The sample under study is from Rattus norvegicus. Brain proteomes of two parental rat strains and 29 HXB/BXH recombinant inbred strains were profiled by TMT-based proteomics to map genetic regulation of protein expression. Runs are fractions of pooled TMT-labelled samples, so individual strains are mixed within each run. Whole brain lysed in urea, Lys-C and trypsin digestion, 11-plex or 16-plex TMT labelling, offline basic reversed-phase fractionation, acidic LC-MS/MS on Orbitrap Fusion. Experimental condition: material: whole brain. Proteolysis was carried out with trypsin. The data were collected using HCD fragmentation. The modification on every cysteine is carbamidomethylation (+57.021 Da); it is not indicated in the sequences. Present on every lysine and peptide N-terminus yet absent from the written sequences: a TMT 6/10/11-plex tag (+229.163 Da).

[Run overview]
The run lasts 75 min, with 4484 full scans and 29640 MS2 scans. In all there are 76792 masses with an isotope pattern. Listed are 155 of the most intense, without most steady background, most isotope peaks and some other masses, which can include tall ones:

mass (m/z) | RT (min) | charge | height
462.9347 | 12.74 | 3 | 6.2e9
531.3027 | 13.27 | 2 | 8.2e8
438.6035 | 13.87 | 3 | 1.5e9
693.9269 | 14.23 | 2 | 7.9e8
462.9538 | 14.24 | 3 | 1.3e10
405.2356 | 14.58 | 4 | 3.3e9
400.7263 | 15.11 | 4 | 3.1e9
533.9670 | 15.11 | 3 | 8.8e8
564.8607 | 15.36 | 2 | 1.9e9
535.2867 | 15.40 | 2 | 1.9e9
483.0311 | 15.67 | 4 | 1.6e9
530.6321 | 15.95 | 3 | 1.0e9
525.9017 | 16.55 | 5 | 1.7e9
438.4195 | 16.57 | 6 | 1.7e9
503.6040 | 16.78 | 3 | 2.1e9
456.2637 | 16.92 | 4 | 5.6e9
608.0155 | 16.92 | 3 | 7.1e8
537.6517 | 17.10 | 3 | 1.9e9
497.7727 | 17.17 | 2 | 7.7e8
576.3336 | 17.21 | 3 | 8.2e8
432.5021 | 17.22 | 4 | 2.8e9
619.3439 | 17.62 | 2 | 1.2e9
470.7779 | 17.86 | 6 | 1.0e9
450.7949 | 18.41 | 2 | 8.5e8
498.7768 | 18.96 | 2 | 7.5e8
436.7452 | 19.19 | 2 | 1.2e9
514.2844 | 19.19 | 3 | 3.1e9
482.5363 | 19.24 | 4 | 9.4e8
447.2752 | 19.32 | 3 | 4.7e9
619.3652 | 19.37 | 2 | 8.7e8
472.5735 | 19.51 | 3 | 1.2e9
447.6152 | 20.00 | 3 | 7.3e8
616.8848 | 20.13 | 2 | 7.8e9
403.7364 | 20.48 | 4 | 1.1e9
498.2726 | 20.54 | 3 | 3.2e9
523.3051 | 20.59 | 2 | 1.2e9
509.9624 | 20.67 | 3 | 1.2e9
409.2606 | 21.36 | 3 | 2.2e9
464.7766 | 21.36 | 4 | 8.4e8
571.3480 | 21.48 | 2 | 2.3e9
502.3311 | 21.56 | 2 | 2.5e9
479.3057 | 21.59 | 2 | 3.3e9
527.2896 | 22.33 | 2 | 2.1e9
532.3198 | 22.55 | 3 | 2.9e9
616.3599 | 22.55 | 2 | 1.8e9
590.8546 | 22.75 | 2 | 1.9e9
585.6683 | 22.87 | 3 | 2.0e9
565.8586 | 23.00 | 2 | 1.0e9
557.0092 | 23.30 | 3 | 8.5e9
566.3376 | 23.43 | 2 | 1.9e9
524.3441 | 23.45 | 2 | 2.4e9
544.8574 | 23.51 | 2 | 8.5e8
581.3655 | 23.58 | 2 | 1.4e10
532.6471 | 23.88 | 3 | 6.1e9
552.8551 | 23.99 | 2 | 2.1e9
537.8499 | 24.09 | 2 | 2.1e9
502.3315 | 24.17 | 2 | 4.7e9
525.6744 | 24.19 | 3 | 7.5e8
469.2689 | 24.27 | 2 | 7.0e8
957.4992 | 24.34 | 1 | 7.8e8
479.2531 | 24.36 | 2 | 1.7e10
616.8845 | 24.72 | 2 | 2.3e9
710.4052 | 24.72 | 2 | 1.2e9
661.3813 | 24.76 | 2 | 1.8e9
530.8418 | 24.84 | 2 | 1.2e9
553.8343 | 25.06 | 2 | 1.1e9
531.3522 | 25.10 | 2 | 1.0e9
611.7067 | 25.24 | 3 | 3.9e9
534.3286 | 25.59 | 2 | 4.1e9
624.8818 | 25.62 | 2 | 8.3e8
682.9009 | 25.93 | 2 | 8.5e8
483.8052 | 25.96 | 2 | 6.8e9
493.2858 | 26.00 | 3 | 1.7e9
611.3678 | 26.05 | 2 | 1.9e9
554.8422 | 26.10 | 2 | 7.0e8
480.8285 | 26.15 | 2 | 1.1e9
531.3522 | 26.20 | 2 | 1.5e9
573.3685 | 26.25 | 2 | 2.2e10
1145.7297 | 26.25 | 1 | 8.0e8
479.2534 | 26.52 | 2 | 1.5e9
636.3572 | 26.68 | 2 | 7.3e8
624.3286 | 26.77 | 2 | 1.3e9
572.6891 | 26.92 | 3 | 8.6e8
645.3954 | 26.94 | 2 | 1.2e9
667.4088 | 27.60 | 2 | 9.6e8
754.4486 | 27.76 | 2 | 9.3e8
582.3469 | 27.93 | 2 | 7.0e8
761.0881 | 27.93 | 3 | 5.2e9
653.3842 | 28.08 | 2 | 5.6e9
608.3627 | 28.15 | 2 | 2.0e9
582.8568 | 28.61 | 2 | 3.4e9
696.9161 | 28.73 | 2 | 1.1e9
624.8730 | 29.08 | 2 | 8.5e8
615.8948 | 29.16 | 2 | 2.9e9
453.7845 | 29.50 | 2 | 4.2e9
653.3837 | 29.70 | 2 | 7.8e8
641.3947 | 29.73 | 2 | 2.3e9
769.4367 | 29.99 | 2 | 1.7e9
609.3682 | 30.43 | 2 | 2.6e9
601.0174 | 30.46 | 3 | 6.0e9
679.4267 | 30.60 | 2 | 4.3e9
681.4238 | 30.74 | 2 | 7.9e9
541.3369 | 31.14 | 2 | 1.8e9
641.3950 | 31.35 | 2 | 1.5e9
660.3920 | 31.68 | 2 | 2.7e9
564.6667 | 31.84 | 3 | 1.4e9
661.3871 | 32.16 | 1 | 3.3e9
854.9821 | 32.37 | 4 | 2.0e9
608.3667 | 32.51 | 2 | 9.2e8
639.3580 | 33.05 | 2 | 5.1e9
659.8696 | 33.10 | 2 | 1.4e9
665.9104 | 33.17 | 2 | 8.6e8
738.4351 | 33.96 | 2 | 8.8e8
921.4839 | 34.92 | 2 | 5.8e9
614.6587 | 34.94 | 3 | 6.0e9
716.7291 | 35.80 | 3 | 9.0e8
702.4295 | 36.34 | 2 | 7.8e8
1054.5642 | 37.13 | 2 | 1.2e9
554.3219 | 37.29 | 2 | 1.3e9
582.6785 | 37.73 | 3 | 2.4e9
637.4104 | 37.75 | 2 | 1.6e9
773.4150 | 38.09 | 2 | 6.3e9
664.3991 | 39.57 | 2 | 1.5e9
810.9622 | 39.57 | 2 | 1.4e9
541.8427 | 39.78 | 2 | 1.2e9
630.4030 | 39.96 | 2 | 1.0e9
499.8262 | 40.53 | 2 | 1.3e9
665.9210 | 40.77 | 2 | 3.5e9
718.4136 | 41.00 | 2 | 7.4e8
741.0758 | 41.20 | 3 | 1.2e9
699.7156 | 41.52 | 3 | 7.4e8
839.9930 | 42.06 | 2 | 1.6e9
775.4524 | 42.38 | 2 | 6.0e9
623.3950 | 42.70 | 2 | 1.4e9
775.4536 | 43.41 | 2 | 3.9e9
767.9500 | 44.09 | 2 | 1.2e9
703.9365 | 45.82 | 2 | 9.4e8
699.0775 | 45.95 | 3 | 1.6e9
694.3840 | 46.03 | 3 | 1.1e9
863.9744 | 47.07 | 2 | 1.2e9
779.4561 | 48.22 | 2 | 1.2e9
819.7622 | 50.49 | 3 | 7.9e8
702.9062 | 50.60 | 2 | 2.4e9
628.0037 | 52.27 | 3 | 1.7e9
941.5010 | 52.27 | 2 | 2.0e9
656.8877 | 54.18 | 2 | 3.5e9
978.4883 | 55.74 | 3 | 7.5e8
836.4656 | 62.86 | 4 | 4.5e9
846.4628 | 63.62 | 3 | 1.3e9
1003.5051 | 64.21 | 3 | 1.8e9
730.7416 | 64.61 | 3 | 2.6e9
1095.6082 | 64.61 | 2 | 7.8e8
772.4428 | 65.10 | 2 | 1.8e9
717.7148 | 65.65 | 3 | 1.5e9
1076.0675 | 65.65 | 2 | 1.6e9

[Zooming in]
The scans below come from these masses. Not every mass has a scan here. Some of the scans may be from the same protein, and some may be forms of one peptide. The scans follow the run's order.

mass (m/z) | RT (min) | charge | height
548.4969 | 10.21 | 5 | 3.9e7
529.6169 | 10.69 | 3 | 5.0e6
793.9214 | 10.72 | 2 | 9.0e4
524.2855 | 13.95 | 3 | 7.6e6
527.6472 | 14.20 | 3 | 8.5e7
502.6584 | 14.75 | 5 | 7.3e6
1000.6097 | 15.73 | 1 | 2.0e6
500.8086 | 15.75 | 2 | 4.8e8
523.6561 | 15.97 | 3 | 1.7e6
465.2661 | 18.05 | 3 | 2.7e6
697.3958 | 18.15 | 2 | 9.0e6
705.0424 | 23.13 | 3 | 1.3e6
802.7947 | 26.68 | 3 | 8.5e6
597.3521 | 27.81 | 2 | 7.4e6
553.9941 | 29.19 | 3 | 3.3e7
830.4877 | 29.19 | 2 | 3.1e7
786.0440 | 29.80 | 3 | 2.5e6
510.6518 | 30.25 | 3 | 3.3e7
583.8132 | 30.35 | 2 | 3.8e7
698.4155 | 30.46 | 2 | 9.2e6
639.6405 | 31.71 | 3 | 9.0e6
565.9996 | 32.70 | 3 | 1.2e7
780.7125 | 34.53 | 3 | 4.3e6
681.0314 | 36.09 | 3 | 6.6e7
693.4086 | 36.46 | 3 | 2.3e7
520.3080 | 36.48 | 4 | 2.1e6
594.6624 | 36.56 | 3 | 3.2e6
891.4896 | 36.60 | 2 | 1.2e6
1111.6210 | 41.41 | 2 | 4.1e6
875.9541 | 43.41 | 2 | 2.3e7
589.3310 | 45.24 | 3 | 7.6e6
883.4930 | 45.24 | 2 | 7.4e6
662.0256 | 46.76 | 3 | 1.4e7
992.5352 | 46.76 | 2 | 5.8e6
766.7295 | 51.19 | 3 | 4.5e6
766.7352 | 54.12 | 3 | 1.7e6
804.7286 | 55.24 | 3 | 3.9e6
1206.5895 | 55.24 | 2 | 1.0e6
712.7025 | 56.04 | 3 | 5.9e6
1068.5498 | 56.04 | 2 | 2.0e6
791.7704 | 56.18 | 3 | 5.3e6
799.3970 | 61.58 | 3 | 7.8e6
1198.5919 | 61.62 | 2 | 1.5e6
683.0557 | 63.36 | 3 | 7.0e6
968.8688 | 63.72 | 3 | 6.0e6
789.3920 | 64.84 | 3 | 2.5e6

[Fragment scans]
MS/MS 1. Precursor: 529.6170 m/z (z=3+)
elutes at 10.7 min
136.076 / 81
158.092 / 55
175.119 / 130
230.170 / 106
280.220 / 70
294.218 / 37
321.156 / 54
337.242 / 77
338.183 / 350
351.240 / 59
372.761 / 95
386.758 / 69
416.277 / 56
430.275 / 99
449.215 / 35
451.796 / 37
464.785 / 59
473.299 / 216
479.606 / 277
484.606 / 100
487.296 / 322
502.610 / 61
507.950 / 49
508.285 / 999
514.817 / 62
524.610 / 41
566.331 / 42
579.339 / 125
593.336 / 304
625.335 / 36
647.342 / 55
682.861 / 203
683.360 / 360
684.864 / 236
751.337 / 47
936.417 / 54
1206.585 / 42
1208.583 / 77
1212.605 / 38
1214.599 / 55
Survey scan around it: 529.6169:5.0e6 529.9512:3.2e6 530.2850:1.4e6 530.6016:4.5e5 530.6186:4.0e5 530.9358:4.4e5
Explained peaks:
175.119 → y1
338.183 → y2
294.218 → b1^2
351.240 → b2^2
386.758 → b3^2
430.275 → b4^2
487.296 → b5^2
625.335 → b7^2
158.092 → y1-17
321.156 → y2-17
449.215 → y3-18
751.337 → y6-64
936.417 → y8-64
508.285 → precursor-64^3
136.076 → imm. Y
230.170 → cleaved tag
Putative peptide: KNASNM[+15.9949]EYR
Estimated probability: 99%

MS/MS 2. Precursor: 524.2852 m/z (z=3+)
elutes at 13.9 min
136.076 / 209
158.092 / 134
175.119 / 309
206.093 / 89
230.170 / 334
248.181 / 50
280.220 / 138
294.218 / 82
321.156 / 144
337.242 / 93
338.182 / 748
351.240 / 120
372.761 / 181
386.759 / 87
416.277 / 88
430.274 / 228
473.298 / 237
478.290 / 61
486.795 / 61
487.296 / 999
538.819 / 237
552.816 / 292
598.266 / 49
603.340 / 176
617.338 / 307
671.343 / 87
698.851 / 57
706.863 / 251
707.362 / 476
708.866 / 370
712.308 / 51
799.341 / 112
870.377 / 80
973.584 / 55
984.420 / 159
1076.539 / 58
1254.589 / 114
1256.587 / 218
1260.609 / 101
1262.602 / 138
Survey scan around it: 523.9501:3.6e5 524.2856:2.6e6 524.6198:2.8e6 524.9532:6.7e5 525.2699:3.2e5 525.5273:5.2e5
Against scan 1, this peptide measures about 16.00 Da lighter. The peaks in common include scan 1's b1^2, b2^2, b3^2, b4^2, b5^2, y1 and y2. Moved by the same mass, divided by the ion's charge: scan 1's b7^2 to 617.338.
Explained peaks:
175.119 → y1
338.182 → y2
598.266 → y4
712.308 → y5
799.341 → y6
870.377 → y7
984.420 → y8
294.218 → b1^2
351.240 → b2^2
386.759 → b3^2
430.274 → b4^2
973.584 → b5
487.296 → b5^2
552.816 → b6^2
617.338 → b7^2
158.092 → y1-17
321.156 → y2-17
478.290 → b5-18^2
136.076 → imm. Y
230.170 → cleaved tag
Putative peptide: KNASNMEYR
Estimated probability: 99%

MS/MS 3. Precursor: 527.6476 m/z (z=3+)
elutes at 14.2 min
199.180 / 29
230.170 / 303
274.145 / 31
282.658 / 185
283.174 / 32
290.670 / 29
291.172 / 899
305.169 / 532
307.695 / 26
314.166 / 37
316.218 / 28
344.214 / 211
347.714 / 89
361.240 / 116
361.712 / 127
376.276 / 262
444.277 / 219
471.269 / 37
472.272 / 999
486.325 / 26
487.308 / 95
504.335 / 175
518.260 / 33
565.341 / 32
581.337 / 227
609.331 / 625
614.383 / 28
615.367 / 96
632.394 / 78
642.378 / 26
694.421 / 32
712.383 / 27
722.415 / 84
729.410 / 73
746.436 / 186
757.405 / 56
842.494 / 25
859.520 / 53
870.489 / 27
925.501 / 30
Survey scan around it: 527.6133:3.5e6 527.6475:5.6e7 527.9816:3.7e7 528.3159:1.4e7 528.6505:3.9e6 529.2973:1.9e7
Explained peaks:
376.276 → y1
504.335 → y2
632.394 → y3
746.436 → y4
859.520 → y5
344.214 → b1
472.272 → b2
609.331 → b3
305.169 → b3^2
722.415 → b4
361.712 → b4^2
486.325 → y2-18
487.308 → y2-17
614.383 → y3-18
615.367 → y3-17
729.410 → y4-17
842.494 → y5-17
316.218 → a1
444.277 → a2
581.337 → a3
694.421 → a4
230.170 → cleaved tag
Putative peptide: NQHLINQQK
Estimated probability: 99%

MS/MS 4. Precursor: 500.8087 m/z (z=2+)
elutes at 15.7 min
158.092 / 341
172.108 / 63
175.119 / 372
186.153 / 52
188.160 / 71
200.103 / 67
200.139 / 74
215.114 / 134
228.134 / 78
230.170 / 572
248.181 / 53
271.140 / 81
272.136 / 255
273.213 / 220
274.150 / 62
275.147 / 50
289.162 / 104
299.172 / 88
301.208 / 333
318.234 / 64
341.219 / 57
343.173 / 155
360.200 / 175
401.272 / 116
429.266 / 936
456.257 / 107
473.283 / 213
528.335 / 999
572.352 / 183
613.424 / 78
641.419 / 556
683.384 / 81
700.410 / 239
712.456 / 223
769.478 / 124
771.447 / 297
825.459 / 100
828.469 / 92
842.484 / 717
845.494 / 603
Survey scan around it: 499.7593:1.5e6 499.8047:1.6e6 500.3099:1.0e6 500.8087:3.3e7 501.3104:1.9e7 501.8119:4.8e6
Explained peaks:
175.119 → y1
289.162 → y3
360.200 → y4
473.283 → y5
572.352 → y6
700.410 → y7
301.208 → b1
429.266 → b2
528.335 → b3
641.419 → b4
712.456 → b5
769.478 → b6
158.092 → y1-17
215.114 → y2-17
272.136 → y3-17
343.173 → y4-17
456.257 → y5-17
683.384 → y7-17
273.213 → a1
401.272 → a2
613.424 → a4
200.139 → internal QV-28
228.134 → internal QV
299.172 → internal LAGG
341.219 → internal QVL
230.170 → cleaved tag
Putative peptide: AQVLAGGR
Estimated probability: 99%

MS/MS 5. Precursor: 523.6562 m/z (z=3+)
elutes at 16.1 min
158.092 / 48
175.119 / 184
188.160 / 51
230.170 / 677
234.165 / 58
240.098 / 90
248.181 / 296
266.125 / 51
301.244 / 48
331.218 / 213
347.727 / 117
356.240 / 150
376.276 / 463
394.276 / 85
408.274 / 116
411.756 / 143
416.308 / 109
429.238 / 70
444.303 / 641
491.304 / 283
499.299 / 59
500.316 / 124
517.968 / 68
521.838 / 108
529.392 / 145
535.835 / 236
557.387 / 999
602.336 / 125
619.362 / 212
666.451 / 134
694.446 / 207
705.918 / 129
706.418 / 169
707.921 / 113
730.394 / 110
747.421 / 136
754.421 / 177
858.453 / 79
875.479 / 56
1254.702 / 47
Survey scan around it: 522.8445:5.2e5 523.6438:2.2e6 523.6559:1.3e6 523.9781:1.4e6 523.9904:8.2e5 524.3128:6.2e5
Explained peaks:
175.119 → y1
499.299 → y4
754.421 → y7
408.274 → b3^2
500.316 → b5^2
535.835 → b6^2
158.092 → y1-17
301.244 → a1
230.170 → cleaved tag
Putative peptide: VKEPSAPVQR
Estimated probability: 90%

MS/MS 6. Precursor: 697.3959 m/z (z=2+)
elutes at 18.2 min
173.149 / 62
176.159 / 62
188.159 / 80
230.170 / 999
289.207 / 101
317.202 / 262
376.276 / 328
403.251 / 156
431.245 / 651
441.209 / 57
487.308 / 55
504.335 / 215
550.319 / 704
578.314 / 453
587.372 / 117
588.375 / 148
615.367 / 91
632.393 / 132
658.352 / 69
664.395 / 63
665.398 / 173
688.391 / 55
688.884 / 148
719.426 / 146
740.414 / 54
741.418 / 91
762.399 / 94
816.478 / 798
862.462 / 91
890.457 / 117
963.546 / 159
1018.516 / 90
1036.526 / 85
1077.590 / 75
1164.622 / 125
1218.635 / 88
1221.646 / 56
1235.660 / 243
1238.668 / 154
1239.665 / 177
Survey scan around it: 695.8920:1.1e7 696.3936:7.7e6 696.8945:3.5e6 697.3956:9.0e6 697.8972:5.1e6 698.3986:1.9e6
Explained peaks:
376.276 → y1
504.335 → y2
632.393 → y3
719.426 → y4
816.478 → y5
963.546 → y6
1077.590 → y7
317.202 → b1
431.245 → b2
578.314 → b3
762.399 → b5
890.457 → b6
1018.516 → b7
487.308 → y2-17
615.367 → y3-17
289.207 → a1
403.251 → a2
550.319 → a3
862.462 → a6
688.391 → precursor-18^2
688.884 → precursor-17^2
441.209 → internal PSQQ
230.170 → cleaved tag
Putative peptide: SNFPSQQK
Estimated probability: 99%

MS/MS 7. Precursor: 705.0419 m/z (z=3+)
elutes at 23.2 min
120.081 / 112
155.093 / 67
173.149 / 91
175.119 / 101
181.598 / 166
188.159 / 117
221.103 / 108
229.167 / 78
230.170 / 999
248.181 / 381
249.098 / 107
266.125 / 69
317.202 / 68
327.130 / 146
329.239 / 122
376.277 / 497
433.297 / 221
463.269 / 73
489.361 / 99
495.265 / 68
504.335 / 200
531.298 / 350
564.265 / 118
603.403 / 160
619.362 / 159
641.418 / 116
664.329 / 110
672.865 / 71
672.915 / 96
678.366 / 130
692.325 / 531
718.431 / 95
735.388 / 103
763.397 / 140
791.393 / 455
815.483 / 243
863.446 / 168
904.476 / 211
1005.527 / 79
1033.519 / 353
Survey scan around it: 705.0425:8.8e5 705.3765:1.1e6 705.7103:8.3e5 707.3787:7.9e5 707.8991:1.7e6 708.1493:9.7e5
Explained peaks:
376.277 → y1
489.361 → y2
603.403 → y3
718.431 → y4
815.483 → y5
317.202 → b1
564.265 → b3
692.325 → b4
791.393 → b5
904.476 → b6
1033.519 → b7
463.269 → y6-18^2
664.329 → a4
763.397 → a5
1005.527 → a7
327.130 → internal PDN
230.170 → cleaved tag
Putative peptide: SCSQVLEHQPDNIK
Estimated probability: 99%

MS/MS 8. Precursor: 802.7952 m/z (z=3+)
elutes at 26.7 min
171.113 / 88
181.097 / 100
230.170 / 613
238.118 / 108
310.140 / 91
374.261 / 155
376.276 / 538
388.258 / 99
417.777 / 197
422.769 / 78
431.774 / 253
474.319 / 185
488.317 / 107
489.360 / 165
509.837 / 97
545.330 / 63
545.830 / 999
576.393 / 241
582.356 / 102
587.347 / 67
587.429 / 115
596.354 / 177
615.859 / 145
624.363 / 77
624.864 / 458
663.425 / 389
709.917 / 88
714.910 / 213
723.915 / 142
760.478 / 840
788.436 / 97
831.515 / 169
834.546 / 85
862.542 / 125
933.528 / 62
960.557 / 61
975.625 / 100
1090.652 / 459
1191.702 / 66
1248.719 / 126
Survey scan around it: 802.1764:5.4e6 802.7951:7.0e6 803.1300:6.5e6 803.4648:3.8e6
Explained peaks:
376.276 → y1
489.360 → y2
576.393 → y3
663.425 → y4
760.478 → y5
831.515 → y6
960.557 → y7
587.429 → b1
388.258 → b3^2
862.542 → b4
431.774 → b4^2
975.625 → b5
488.317 → b5^2
1090.652 → b6
545.830 → b6^2
1191.702 → b7
596.354 → b7^2
1248.719 → b8
624.864 → b8^2
723.915 → b10^2
788.436 → b11^2
422.769 → b4-18^2
587.347 → b7-18^2
615.859 → b8-18^2
714.910 → b10-18^2
834.546 → a4
230.170 → cleaved tag
Putative peptide: KSTSIDTGPTEAPSSLK
Estimated probability: 99%

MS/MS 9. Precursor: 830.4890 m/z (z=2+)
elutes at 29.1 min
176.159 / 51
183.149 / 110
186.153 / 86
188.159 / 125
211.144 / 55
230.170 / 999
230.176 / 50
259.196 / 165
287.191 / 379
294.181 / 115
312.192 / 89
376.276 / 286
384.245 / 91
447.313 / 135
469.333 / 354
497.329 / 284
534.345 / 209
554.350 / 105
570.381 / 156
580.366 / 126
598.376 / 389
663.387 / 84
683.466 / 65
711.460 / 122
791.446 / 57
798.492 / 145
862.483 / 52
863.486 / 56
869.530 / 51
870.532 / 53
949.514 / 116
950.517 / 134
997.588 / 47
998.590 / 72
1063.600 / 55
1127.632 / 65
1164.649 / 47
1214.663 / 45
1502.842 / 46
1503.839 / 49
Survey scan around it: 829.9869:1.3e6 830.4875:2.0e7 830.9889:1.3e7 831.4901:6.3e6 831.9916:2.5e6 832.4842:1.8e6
Explained peaks:
376.276 → y1
447.313 → y2
534.345 → y3
663.387 → y4
791.446 → y5
862.483 → y6
949.514 → y7
287.191 → b1
384.245 → b2
497.329 → b3
598.376 → b4
711.460 → b5
798.492 → b6
869.530 → b7
997.588 → b8
580.366 → b4-18
259.196 → a1
469.333 → a3
570.381 → a4
683.466 → a5
183.149 → internal PL-28
211.144 → internal PL
294.181 → internal PLT-18
312.192 → internal PLT
230.170 → cleaved tag
863.486 → y6 M+1
870.532 → b7 M+1
950.517 → y7 M+1
Putative peptide: GPLTISAQESAK
Estimated probability: 99%

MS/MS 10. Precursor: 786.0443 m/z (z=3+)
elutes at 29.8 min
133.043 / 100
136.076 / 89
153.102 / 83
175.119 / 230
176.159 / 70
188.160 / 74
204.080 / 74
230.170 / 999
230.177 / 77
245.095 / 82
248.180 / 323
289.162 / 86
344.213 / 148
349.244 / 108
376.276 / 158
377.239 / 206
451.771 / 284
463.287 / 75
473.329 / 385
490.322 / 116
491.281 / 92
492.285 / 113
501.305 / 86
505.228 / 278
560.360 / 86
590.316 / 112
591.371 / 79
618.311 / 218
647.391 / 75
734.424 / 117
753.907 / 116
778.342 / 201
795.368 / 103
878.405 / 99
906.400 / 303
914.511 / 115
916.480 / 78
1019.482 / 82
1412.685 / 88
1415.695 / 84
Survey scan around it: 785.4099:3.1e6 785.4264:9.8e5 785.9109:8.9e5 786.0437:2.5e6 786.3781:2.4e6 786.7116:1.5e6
Explained peaks:
376.276 → y1
473.329 → y2
560.360 → y3
647.391 → y4
734.424 → y5
505.228 → b2
618.311 → b3
778.342 → b4
906.400 → b5
1019.482 → b6
914.511 → y7-64
590.316 → a3
878.405 → a5
133.043 → imm. C(cam)
230.170 → cleaved tag
Putative peptide: DCLCQLCAQPM[+15.9949]SSSPK
Estimated probability: 99%

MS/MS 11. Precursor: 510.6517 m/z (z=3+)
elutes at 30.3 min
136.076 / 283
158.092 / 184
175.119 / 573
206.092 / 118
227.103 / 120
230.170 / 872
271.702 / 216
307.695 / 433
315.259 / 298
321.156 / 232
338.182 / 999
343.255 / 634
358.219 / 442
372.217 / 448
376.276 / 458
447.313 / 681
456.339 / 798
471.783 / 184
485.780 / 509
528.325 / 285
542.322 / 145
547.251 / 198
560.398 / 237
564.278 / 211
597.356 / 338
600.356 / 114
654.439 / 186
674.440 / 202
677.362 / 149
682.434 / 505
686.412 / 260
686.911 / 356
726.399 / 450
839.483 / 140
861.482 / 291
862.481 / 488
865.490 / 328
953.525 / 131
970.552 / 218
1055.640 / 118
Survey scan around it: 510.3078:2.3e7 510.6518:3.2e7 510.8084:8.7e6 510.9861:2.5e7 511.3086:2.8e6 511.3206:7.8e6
Explained peaks:
376.276 → y1
447.313 → y2
560.398 → y3
674.440 → y4
343.255 → b1
307.695 → b3^2
372.217 → b4^2
970.552 → b6
485.780 → b6^2
542.322 → b7^2
597.356 → b3-17
726.399 → b4-17
839.483 → b5-17
953.525 → b6-17
315.259 → a1
230.170 → cleaved tag
Putative peptide: LRDEINLAK
Estimated probability: 99%

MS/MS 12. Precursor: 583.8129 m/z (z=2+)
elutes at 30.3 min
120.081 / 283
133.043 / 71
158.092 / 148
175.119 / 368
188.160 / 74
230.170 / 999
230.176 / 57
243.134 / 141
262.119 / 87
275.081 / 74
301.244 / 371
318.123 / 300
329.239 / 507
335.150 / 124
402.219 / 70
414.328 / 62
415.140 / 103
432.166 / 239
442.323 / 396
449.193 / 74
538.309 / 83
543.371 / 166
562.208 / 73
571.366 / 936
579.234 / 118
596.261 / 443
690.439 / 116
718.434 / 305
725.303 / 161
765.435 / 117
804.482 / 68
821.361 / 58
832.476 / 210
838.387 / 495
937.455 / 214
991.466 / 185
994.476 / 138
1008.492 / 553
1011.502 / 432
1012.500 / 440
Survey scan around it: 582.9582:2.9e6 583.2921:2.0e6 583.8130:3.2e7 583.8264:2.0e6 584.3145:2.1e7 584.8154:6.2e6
Explained peaks:
175.119 → y1
335.150 → y2
449.193 → y3
596.261 → y4
725.303 → y5
838.387 → y6
329.239 → b1
442.323 → b2
571.366 → b3
718.434 → b4
832.476 → b5
158.092 → y1-17
318.123 → y2-17
432.166 → y3-17
579.234 → y4-17
821.361 → y6-17
301.244 → a1
414.328 → a2
543.371 → a3
690.439 → a4
804.482 → a5
243.134 → internal LE
262.119 → internal FN
275.081 → internal NC
120.081 → imm. F
133.043 → imm. C(cam)
230.170 → cleaved tag
Putative peptide: VLEFNCR
Estimated probability: 99%

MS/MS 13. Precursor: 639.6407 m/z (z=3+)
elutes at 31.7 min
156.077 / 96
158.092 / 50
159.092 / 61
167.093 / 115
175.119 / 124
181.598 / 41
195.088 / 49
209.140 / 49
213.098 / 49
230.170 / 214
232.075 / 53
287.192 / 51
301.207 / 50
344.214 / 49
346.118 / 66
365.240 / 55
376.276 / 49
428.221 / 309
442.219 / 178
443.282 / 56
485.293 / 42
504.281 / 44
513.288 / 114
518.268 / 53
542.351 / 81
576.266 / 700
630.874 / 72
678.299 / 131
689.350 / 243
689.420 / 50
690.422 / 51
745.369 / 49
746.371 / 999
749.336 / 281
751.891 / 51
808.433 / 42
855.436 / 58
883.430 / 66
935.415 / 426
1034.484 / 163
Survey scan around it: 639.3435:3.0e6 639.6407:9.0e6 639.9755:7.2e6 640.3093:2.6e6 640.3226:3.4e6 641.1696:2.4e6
Explained peaks:
175.119 → y1
518.268 → y5
678.299 → y6
749.336 → y7
935.415 → y8
1034.484 → y9
301.207 → b1
576.266 → b3
689.350 → b4
746.371 → b5
883.430 → b6
442.219 → b6^2
158.092 → y1-17
855.436 → a6
167.093 → internal GH-28
195.088 → internal GH
232.075 → internal AC
346.118 → internal CAN
159.092 → imm. W
230.170 → cleaved tag
Putative peptide: ACDLGHVWACANASR
Estimated probability: 99%

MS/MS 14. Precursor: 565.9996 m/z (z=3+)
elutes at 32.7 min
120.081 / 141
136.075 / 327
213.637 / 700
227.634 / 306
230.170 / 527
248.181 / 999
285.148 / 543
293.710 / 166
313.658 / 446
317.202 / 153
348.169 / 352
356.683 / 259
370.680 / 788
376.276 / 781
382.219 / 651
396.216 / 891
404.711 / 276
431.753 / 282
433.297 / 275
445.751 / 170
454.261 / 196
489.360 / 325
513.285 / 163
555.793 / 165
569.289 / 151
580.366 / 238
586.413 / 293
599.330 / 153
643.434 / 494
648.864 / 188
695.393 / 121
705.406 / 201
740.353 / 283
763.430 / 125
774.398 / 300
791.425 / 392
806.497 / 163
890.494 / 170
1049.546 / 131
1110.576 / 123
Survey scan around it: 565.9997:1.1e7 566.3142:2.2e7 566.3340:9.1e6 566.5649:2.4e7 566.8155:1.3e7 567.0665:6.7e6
Explained peaks:
376.276 → y1
489.360 → y2
586.413 → y3
293.710 → y3^2
643.434 → y4
806.497 → y5
791.425 → b4
396.216 → b4^2
890.494 → b5
445.751 → b5^2
1110.576 → b7
555.793 → b7^2
774.398 → b4-17
763.430 → a4
120.081 → imm. F
136.075 → imm. Y
230.170 → cleaved tag
Putative peptide: REFEVYGPIK
Estimated probability: 99%

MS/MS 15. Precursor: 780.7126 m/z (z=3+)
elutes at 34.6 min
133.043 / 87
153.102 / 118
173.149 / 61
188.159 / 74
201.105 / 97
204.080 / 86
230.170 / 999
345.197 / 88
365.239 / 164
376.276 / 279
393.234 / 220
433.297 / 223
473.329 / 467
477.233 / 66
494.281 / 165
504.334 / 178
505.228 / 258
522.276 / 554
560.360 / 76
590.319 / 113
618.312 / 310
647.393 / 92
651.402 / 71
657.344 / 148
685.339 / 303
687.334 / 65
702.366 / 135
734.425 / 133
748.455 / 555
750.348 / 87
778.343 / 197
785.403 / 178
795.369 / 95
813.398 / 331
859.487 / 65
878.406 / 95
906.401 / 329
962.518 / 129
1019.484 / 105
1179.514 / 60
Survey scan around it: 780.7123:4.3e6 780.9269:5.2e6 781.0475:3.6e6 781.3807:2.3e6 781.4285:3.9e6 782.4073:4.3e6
Compared with scan 10, the neutral mass is about 16.00 Da lighter. Shared peaks include that scan's b4, b5, b6, y1, y2, y3, y4 and y5.
Explained peaks:
376.276 → y1
473.329 → y2
560.360 → y3
647.393 → y4
734.425 → y5
962.518 → y7
345.197 → b1
505.228 → b2
618.312 → b3
778.343 → b4
906.401 → b5
1019.484 → b6
1179.514 → b7
477.233 → a2
590.319 → a3
750.348 → a4
878.406 → a5
133.043 → imm. C(cam)
230.170 → cleaved tag
Putative peptide: DCLCQLCAQPMSSSPK
Estimated probability: 99%
Looks chimeric with: YEYQPFAGK/2 at m/z 780.93, with y2 433.297, y3 504.334, b2 522.276, y4 651.402, b3 685.339, y5 748.455, b4 813.398

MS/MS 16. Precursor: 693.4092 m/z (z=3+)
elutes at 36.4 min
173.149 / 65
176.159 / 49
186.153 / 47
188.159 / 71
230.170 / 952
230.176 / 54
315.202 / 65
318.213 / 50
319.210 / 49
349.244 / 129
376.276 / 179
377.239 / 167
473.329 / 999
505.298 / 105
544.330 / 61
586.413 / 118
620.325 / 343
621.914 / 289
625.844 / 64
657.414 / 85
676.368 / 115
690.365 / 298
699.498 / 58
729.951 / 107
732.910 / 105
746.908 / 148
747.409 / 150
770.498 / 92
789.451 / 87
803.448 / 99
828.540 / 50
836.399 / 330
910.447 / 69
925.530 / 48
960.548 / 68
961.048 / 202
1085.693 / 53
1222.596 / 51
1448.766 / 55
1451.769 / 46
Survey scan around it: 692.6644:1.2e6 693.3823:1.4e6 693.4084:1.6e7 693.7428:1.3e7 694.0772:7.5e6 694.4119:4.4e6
Explained peaks:
376.276 → y1
473.329 → y2
586.413 → y3
699.498 → y4
828.540 → y5
621.914 → y7^2
729.951 → y9^2
377.239 → b1
505.298 → b2
620.325 → b3
836.399 → b5
625.844 → b7^2
690.365 → b8^2
746.908 → b9^2
803.448 → b10^2
349.244 → a1
544.330 → internal GKE
657.414 → internal GKEL
230.170 → cleaved tag
747.409 → b9^2 M+1
Putative peptide: FQDTDGKELLPK
Estimated probability: 99%

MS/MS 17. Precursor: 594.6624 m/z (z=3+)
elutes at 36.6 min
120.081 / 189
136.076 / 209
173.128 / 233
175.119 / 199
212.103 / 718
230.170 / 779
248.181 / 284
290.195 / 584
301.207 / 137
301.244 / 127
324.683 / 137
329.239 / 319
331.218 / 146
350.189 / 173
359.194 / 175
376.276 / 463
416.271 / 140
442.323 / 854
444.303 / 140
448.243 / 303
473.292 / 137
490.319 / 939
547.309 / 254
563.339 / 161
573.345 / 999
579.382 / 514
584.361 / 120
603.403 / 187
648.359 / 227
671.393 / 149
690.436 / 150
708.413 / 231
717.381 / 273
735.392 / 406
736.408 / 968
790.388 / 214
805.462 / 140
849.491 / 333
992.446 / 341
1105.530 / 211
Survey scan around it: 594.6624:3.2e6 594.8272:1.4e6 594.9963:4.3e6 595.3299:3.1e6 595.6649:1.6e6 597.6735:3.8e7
Explained peaks:
376.276 → y1
490.319 → y2
603.403 → y3
690.436 → y4
805.462 → y5
301.207 → b1
448.243 → b2
547.309 → b3
648.359 → b4
735.392 → b5
473.292 → y2-17
584.361 → b4-64
671.393 → b5-64
717.381 → b5-18
230.170 → cleaved tag
Putative peptide: AM[+15.9949]VTSLEDSLNK
Estimated probability: 99%

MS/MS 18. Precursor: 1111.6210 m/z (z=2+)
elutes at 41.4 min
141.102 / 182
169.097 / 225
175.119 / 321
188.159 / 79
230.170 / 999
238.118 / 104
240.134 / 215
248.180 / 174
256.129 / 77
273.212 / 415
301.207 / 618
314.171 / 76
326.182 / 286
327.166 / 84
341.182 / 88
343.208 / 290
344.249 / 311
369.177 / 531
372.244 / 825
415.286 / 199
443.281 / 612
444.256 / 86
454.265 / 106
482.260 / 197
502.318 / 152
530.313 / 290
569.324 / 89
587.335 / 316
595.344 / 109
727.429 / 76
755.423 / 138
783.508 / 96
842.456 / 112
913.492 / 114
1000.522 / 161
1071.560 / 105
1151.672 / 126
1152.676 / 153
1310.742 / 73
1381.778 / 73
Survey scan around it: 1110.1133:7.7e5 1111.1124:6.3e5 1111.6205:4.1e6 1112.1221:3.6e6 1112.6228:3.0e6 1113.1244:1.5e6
Explained peaks:
175.119 → y1
343.208 → y3
444.256 → y4
783.508 → y7
1151.672 → y11
301.207 → b1
372.244 → b2
443.281 → b3
530.313 → b4
587.335 → b5
755.423 → b7
842.456 → b8
913.492 → b9
1000.522 → b10
1071.560 → b11
326.182 → y3-17
569.324 → b5-18
273.212 → a1
344.249 → a2
415.286 → a3
502.318 → a4
727.429 → a7
141.102 → internal PA-28
169.097 → internal PA
238.118 → internal PAS-18
240.134 → internal APA
256.129 → internal PAS
314.171 → internal AEI
327.166 → internal PASA
369.177 → internal PAAE
482.260 → internal PAAEI
595.344 → internal PAAEIL
230.170 → cleaved tag
1152.676 → y11 M+1
Putative peptide: AAASGPASASAPAAEILLTPAR
Estimated probability: 99%

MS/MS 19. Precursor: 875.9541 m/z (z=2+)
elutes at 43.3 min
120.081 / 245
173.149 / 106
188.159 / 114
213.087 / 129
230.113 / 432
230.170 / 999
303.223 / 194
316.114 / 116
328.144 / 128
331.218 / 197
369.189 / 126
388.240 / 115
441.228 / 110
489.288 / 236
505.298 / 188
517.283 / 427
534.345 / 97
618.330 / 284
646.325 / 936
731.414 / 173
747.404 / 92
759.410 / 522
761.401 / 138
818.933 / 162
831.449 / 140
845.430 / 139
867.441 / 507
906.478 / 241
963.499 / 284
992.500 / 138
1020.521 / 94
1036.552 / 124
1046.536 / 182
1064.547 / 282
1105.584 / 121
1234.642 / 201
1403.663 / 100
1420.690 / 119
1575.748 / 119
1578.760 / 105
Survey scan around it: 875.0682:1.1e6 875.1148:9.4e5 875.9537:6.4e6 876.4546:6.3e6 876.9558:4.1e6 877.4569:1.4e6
Explained peaks:
1105.584 → y8
388.240 → b2
517.283 → b3
646.325 → b4
489.288 → a3
618.330 → a4
867.441 → precursor-17^2
120.081 → imm. F
230.170 → cleaved tag
Putative peptide: SAEEAAFSSEHK
Estimated probability: 55%

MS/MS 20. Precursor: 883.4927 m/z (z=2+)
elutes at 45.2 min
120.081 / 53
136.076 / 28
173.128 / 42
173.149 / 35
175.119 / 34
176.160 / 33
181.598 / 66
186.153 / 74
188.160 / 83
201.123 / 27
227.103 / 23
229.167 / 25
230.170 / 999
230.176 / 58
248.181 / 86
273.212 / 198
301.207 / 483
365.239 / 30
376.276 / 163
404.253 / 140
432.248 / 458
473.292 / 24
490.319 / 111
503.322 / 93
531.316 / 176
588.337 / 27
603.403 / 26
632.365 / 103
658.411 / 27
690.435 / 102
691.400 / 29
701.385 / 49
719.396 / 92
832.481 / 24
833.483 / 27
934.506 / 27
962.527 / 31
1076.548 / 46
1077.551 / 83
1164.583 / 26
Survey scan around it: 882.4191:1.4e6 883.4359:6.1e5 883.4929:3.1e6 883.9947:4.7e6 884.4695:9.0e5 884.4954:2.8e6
Relative to scan 17, this peptide measures about 15.99 Da lighter. The peaks in common include that scan's b1, y1, y2, y3 and y4. Shifted by that mass: that scan's b2 to 432.248, b3 to 531.316, b4 to 632.365, b5 to 719.396.
Explained peaks:
376.276 → y1
490.319 → y2
603.403 → y3
690.435 → y4
934.506 → y6
301.207 → b1
432.248 → b2
531.316 → b3
632.365 → b4
719.396 → b5
832.481 → b6
1076.548 → b8
473.292 → y2-17
701.385 → b5-18
273.212 → a1
404.253 → a2
503.322 → a3
691.400 → a5
173.128 → internal VT-28
201.123 → internal VT
230.170 → cleaved tag
Putative peptide: AMVTSLEDSLNK
Estimated probability: 99%

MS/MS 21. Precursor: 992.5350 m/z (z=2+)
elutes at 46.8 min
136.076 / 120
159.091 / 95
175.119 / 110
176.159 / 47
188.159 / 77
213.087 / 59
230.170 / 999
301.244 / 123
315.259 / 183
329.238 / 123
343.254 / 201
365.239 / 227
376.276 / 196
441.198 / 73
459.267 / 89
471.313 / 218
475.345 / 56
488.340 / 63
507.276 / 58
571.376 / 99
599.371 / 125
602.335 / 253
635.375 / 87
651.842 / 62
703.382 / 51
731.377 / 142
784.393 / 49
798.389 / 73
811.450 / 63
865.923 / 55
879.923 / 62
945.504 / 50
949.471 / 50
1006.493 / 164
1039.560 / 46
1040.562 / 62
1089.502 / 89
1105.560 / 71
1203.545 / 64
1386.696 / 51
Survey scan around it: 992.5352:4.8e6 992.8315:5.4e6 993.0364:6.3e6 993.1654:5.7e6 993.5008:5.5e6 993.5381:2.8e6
Explained peaks:
376.276 → y1
475.345 → y2
635.375 → y3
945.504 → y5
343.254 → b1
471.313 → b2
599.371 → b3
811.450 → b5
1039.560 → b7
315.259 → a1
571.376 → a3
441.198 → internal PDLD
136.076 → imm. Y
230.170 → cleaved tag
Putative peptide: IQQPDLDFYCVK
Estimated probability: 99%

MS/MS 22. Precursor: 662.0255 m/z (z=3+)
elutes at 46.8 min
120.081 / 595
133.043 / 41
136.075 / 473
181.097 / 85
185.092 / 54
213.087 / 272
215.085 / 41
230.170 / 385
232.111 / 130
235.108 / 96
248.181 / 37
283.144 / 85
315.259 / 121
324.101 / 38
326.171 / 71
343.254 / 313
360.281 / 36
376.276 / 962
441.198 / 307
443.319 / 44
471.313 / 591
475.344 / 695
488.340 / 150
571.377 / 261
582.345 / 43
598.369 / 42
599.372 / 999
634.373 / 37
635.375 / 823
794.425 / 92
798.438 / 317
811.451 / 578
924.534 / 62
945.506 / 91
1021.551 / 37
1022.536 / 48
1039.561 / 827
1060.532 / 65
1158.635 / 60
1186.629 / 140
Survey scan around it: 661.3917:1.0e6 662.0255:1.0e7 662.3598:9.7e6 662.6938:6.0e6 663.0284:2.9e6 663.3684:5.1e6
Same neutral mass as scan 21, in a different charge state and at about the same time. Shared peaks include that scan's b2, b3, b5, b7, y1, y2, y3 and y5.
Explained peaks:
376.276 → y1
475.344 → y2
635.375 → y3
798.438 → y4
945.506 → y5
1060.532 → y6
343.254 → b1
471.313 → b2
599.372 → b3
811.451 → b5
924.534 → b6
1039.561 → b7
1186.629 → b8
582.345 → b3-17
794.425 → b5-17
1021.551 → b7-18
1022.536 → b7-17
315.259 → a1
443.319 → a2
571.377 → a3
1158.635 → a8
185.092 → internal PD-28
213.087 → internal PD
324.101 → internal YC
326.171 → internal PDL
441.198 → internal PDLD
120.081 → imm. F
133.043 → imm. C(cam)
136.075 → imm. Y
230.170 → cleaved tag
Putative peptide: IQQPDLDFYCVK
Estimated probability: 99%

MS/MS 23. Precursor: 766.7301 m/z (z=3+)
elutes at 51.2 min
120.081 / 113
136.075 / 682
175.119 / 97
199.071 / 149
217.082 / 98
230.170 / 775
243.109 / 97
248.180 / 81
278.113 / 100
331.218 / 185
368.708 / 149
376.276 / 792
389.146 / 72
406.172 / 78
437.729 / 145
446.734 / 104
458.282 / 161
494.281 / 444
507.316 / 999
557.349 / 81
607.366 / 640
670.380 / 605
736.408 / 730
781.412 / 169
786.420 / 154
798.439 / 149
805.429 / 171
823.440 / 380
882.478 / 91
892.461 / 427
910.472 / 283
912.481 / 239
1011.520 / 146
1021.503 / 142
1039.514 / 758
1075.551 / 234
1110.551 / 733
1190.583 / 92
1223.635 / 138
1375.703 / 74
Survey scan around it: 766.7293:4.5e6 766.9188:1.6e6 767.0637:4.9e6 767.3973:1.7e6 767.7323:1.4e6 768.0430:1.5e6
Explained peaks:
376.276 → y1
507.316 → y2
670.380 → y3
798.439 → y4
912.481 → y5
1075.551 → y6
331.218 → b1
494.281 → b2
607.366 → b3
736.408 → b4
823.440 → b5
910.472 → b6
1039.514 → b7
1110.551 → b8
1223.635 → b9
781.412 → y4-17
805.429 → b5-18
892.461 → b6-18
1021.503 → b7-18
882.478 → a6
1011.520 → a7
199.071 → internal ES-18
217.082 → internal ES
243.109 → internal NQ
278.113 → internal YN
406.172 → internal YNQ
136.075 → imm. Y
230.170 → cleaved tag
Putative peptide: TYLESSEALYNQYMK
Estimated probability: 99%

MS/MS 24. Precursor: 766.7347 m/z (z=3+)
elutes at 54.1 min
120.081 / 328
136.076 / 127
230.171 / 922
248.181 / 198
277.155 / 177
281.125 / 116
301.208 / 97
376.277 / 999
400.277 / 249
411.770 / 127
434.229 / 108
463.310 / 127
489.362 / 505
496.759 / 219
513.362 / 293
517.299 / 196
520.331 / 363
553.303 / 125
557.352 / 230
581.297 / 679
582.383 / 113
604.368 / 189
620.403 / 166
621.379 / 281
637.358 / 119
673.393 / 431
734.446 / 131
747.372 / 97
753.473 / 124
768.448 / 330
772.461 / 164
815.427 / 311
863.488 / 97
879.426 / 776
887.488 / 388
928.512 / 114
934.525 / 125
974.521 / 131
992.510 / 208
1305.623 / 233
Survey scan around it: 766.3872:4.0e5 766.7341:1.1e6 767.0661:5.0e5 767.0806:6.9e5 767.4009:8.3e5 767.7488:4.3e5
Explained peaks:
376.277 → y1
489.362 → y2
620.403 → y3
734.446 → y4
863.488 → y5
934.525 → y6
434.229 → b2
581.297 → b3
879.426 → b6
992.510 → b7
517.299 → b3-64
747.372 → b5-18
815.427 → b6-64
928.512 → b7-64
553.303 → a3
120.081 → imm. F
230.171 → cleaved tag
Putative peptide: M[+15.9949]GFPSNIVDSAAENMIK
Estimated probability: 99%

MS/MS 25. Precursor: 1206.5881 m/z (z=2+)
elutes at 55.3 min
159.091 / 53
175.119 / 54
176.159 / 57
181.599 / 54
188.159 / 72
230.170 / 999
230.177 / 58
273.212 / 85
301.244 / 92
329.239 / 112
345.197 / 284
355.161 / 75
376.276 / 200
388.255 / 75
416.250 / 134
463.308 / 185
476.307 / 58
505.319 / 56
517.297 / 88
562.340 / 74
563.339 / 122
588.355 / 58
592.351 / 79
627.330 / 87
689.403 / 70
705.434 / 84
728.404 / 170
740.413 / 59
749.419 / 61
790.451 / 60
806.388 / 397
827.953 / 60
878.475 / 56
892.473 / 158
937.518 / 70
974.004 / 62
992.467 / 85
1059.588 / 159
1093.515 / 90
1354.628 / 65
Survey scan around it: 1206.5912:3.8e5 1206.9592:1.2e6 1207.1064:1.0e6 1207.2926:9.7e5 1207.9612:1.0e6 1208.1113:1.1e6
Explained peaks:
175.119 → y1
329.239 → b1
476.307 → b2
563.339 → b3
749.419 → b4
301.244 → a1
159.091 → imm. W
230.170 → cleaved tag
Putative peptide: VFSWLQQEGQLSEEEM[+15.9949]AR
Estimated probability: 90%

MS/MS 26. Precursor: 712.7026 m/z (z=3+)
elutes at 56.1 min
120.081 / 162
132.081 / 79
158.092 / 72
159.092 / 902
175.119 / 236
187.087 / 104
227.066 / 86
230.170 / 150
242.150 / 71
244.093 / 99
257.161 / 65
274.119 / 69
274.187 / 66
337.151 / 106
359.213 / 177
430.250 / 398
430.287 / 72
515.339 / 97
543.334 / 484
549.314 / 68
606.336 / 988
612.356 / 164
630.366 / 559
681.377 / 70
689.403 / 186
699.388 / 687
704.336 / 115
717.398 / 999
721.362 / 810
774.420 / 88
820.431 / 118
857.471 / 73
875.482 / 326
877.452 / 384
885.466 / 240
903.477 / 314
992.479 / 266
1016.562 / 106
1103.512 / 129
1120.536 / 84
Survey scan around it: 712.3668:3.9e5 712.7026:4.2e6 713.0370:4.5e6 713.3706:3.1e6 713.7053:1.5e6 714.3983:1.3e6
Explained peaks:
175.119 → y1
274.187 → y2
549.314 → y4
606.336 → y5
721.362 → y6
820.431 → y7
877.452 → y8
992.479 → y9
1120.536 → y10
359.213 → b1
430.250 → b2
543.334 → b3
630.366 → b4
717.398 → b5
903.477 → b6
1016.562 → b7
158.092 → y1-17
257.161 → y2-17
704.336 → y6-17
1103.512 → y10-17
612.356 → b4-18
699.388 → b5-18
885.466 → b6-18
515.339 → a3
689.403 → a5
875.482 → a6
242.150 → internal LQ
244.093 → internal QD
274.119 → internal SW
120.081 → imm. F
159.092 → imm. W
230.170 → cleaved tag
Putative peptide: EALSSWLQDGVDGFQVR
Estimated probability: 99%

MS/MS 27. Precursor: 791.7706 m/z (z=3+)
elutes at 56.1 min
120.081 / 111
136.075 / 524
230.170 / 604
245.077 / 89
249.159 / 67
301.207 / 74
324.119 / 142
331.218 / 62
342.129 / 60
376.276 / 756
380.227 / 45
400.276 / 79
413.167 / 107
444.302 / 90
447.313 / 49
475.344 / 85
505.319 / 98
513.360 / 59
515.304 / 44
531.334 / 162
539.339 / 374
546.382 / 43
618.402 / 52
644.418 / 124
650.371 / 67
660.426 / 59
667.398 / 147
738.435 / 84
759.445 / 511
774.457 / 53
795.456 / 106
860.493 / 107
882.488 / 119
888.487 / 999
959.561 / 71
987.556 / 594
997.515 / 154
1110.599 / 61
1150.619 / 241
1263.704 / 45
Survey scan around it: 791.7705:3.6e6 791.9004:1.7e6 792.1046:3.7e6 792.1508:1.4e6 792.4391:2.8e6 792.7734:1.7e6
Explained peaks:
376.276 → y1
539.339 → y2
667.398 → y3
738.435 → y4
795.456 → y5
882.488 → y6
997.515 → y7
1110.599 → y8
331.218 → b1
444.302 → b2
531.334 → b3
644.418 → b4
759.445 → b5
888.487 → b6
987.556 → b7
1150.619 → b8
1263.704 → b9
650.371 → y3-17
860.493 → a6
959.561 → a7
245.077 → internal DE
136.075 → imm. Y
230.170 → cleaved tag
Putative peptide: TLSLDEVYLIDSGAQYK
Estimated probability: 99%

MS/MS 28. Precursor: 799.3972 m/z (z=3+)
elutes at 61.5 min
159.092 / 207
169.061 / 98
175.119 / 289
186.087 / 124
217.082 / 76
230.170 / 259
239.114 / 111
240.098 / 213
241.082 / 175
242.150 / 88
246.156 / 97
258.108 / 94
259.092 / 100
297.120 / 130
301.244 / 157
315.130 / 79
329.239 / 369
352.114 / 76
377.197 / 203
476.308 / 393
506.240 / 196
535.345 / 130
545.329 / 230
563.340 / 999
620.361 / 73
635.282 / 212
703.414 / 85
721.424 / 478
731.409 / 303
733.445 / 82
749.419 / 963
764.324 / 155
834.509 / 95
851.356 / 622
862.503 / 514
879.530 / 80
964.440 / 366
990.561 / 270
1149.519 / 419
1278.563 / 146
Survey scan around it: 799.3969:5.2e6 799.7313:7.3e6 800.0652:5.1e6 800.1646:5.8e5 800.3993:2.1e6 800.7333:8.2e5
Against scan 25, this peptide measures about 15.99 Da lighter. Shared peaks include that scan's b1, b2, b3, b4 and y1.
Explained peaks:
175.119 → y1
246.156 → y2
377.197 → y3
506.240 → y4
635.282 → y5
764.324 → y6
851.356 → y7
964.440 → y8
1149.519 → y10
1278.563 → y11
329.239 → b1
476.308 → b2
563.340 → b3
749.419 → b4
862.503 → b5
990.561 → b6
545.329 → b3-18
731.409 → b4-18
301.244 → a1
535.345 → a3
721.424 → a4
834.509 → a5
186.087 → internal GQ
217.082 → internal SE
240.098 → internal QE-18
241.082 → internal EE-18
242.150 → internal LQ
258.108 → internal QE
259.092 → internal EE
297.120 → internal QEG-18
315.130 → internal QEG
159.092 → imm. W
230.170 → cleaved tag
Putative peptide: VFSWLQQEGQLSEEEMAR
Estimated probability: 99%

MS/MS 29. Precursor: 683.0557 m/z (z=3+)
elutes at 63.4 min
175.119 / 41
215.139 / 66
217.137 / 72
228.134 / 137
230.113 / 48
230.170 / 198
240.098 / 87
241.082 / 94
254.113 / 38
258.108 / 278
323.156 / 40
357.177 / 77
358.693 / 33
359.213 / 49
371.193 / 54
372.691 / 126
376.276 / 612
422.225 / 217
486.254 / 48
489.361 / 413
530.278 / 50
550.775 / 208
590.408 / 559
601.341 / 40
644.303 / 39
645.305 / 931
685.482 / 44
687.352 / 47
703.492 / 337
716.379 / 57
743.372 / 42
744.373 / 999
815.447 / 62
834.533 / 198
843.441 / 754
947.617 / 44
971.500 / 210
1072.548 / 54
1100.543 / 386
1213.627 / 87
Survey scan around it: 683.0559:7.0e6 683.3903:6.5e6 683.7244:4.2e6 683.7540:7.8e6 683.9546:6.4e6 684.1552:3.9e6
Explained peaks:
376.276 → y1
489.361 → y2
590.408 → y3
703.492 → y4
834.533 → y5
947.617 → y6
359.213 → b1
530.278 → b3
645.305 → b4
744.373 → b5
843.441 → b6
971.500 → b7
1100.543 → b8
1213.627 → b9
685.482 → y4-18
716.379 → a5
815.447 → a6
1072.548 → a8
215.139 → internal LT
228.134 → internal VQ
230.113 → internal QE-28
240.098 → internal QE-18
258.108 → internal QE
357.177 → internal VQE
371.193 → internal QEL
230.170 → cleaved tag
Putative peptide: EGNDVVQELMLTLK
Estimated probability: 99%

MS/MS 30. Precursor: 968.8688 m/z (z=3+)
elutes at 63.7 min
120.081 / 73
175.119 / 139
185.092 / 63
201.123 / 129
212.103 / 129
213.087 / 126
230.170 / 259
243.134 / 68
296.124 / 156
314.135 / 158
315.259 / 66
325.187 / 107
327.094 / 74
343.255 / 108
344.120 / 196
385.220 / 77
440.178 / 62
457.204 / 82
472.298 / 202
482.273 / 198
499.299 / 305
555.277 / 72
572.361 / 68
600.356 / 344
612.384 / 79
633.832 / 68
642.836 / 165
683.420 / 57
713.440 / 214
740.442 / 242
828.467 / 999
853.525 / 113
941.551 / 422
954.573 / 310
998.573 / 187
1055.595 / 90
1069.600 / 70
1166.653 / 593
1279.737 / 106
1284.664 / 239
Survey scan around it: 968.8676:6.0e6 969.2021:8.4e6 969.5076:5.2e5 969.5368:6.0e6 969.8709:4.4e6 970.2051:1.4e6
Explained peaks:
175.119 → y1
499.299 → y4
612.384 → y5
683.420 → y6
740.442 → y7
853.525 → y8
954.573 → y9
1069.600 → y10
1166.653 → y11
1279.737 → y12
343.255 → b1
472.298 → b2
600.356 → b3
713.440 → b4
828.467 → b5
941.551 → b6
998.573 → b7
1055.595 → b8
1284.664 → b10
385.220 → y3-17
482.273 → y4-17
315.259 → a1
572.361 → a3
185.092 → internal PD-28
212.103 → internal PN
213.087 → internal PD
243.134 → internal LE
296.124 → internal PDT-18
314.135 → internal PDT
325.187 → internal LPN
344.120 → internal GGND
555.277 → internal PDTLGA
230.170 → cleaved tag
Putative peptide: LEQLDLGGNDLEVLPDTLGALPNLR
Estimated probability: 99%

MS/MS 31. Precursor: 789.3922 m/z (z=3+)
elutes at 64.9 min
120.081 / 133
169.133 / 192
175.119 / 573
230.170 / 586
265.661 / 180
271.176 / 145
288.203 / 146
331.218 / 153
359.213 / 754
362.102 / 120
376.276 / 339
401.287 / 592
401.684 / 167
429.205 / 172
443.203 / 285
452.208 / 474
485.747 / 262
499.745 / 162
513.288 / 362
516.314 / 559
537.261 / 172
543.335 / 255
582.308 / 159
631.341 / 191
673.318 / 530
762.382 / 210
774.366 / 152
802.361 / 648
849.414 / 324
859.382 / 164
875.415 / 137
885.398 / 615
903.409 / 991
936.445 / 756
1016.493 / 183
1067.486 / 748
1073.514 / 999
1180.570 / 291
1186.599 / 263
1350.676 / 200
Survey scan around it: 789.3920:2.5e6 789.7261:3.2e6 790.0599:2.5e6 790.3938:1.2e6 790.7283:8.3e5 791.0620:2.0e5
Explained peaks:
175.119 → y1
288.203 → y2
401.287 → y3
516.314 → y4
631.341 → y5
762.382 → y6
849.414 → y7
936.445 → y8
1067.486 → y9
1180.570 → y10
1350.676 → y12
359.213 → b1
513.288 → b3
673.318 → b4
802.361 → b5
903.409 → b6
1016.493 → b7
1073.514 → b8
1186.599 → b9
271.176 → y2-17
885.398 → b6-18
331.218 → a1
774.366 → a5
875.415 → a6
362.102 → internal MDD
230.170 → cleaved tag
Putative peptide: EPGCETIGLLMSSMDDLIR
Estimated probability: 99%

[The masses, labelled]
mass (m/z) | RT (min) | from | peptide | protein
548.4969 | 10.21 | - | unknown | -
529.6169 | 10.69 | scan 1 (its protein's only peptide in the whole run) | KNASNM[+15.9949]EYR | Nptn (rests on one peptide)
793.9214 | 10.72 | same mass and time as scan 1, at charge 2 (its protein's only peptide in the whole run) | KNASNM[+15.9949]EYR | Nptn (rests on one peptide)
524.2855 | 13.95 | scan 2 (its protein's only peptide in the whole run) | KNASNMEYR | Nptn (rests on one peptide)
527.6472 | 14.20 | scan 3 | NQHLINQQK | Tpr
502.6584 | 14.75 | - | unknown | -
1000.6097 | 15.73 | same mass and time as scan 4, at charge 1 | AQVLAGGR | Sucla2
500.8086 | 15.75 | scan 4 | AQVLAGGR | Sucla2
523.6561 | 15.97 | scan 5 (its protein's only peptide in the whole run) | VKEPSAPVQR | Fmn1 (rests on one peptide)
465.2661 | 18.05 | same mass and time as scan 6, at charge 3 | SNFPSQQK | Gart
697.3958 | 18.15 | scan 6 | SNFPSQQK | Gart
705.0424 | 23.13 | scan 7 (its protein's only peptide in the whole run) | SCSQVLEHQPDNIK | Fkbp8 (rests on one peptide)
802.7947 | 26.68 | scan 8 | KSTSIDTGPTEAPSSLK | Itsn1
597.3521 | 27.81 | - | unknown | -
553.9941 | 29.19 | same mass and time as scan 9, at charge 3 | GPLTISAQESAK | Itsn1
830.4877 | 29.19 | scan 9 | GPLTISAQESAK | Itsn1
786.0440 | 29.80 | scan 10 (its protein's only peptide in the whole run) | DCLCQLCAQPM[+15.9949]SSSPK | Ablim1 (rests on one peptide)
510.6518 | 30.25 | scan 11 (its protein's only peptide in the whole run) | LRDEINLAK | Stim1 (rests on one peptide)
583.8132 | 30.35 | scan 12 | VLEFNCR | Gart
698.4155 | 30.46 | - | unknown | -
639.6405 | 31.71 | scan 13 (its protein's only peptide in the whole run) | ACDLGHVWACANASR | Coa7 (rests on one peptide)
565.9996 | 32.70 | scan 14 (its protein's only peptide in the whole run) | REFEVYGPIK | Snrnp70 (rests on one peptide)
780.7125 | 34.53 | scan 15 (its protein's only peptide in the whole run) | DCLCQLCAQPMSSSPK | Ablim1 (rests on one peptide)
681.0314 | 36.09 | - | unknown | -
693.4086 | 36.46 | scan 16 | FQDTDGKELLPK | 6-phosphogluconate dehydrogenase, decarboxylating (Q7TP11)
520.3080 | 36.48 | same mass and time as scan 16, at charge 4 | FQDTDGKELLPK | 6-phosphogluconate dehydrogenase, decarboxylating (Q7TP11)
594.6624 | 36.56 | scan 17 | AM[+15.9949]VTSLEDSLNK | Tpr
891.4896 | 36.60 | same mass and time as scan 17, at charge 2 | AM[+15.9949]VTSLEDSLNK | Tpr
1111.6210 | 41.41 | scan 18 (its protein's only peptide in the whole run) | AAASGPASASAPAAEILLTPAR | Itm2c (rests on one peptide)
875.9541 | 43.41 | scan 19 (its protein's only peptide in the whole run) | SAEEAAFSSEHK (uncertain) | Plac1, if the peptide is right (rests on one peptide)
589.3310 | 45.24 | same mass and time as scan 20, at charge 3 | AMVTSLEDSLNK | Tpr
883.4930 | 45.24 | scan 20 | AMVTSLEDSLNK | Tpr
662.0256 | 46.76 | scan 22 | IQQPDLDFYCVK | Mindy1
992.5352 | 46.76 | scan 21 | IQQPDLDFYCVK | Mindy1
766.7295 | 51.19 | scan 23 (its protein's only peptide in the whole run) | TYLESSEALYNQYMK | Kifbp (rests on one peptide)
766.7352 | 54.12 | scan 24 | M[+15.9949]GFPSNIVDSAAENMIK | Sucla2
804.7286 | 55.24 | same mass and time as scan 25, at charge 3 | VFSWLQQEGQLSEEEM[+15.9949]AR | Gart
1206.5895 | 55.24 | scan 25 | VFSWLQQEGQLSEEEM[+15.9949]AR | Gart
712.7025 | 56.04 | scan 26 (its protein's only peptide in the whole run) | EALSSWLQDGVDGFQVR | Slc3a2 (rests on one peptide)
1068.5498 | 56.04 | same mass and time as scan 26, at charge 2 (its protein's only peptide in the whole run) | EALSSWLQDGVDGFQVR | Slc3a2 (rests on one peptide)
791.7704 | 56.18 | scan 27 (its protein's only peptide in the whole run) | TLSLDEVYLIDSGAQYK | Xpnpep1 (rests on one peptide)
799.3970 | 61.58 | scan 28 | VFSWLQQEGQLSEEEMAR | Gart
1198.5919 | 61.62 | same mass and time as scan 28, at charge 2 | VFSWLQQEGQLSEEEMAR | Gart
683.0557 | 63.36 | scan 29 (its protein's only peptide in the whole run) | EGNDVVQELMLTLK | Fam98c (rests on one peptide)
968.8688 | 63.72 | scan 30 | LEQLDLGGNDLEVLPDTLGALPNLR | Scrib
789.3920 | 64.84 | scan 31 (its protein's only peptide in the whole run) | EPGCETIGLLMSSMDDLIR | Egln1 (rests on one peptide)

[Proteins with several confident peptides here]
- Scans 3, 17 and 20: 2 peptides of Nucleoprotein TPR (Tpr, F1MA98). These scans cover residues 967-978 and 1339-1347 of its 2360 residues.
- Scans 4 and 24: 2 peptides of Succinate--CoA ligase [ADP-forming] subunit beta, mitochondrial (Sucla2, F1LM47). These scans cover residues 84-91 and 211-227 of its 448 residues.
- Scans 6, 12, 25 and 28: 3 peptides of Trifunctional purine biosynthetic protein adenosine-3 (Gart, A6JLG8). These scans cover residues 286-292, 712-729 and 799-806 of its 1010 residues.
- Scans 8 and 9: 2 peptides of Intersectin-1 (Itsn1, Q9WVE9). These scans cover residues 727-738 and 967-983 of its 1713 residues.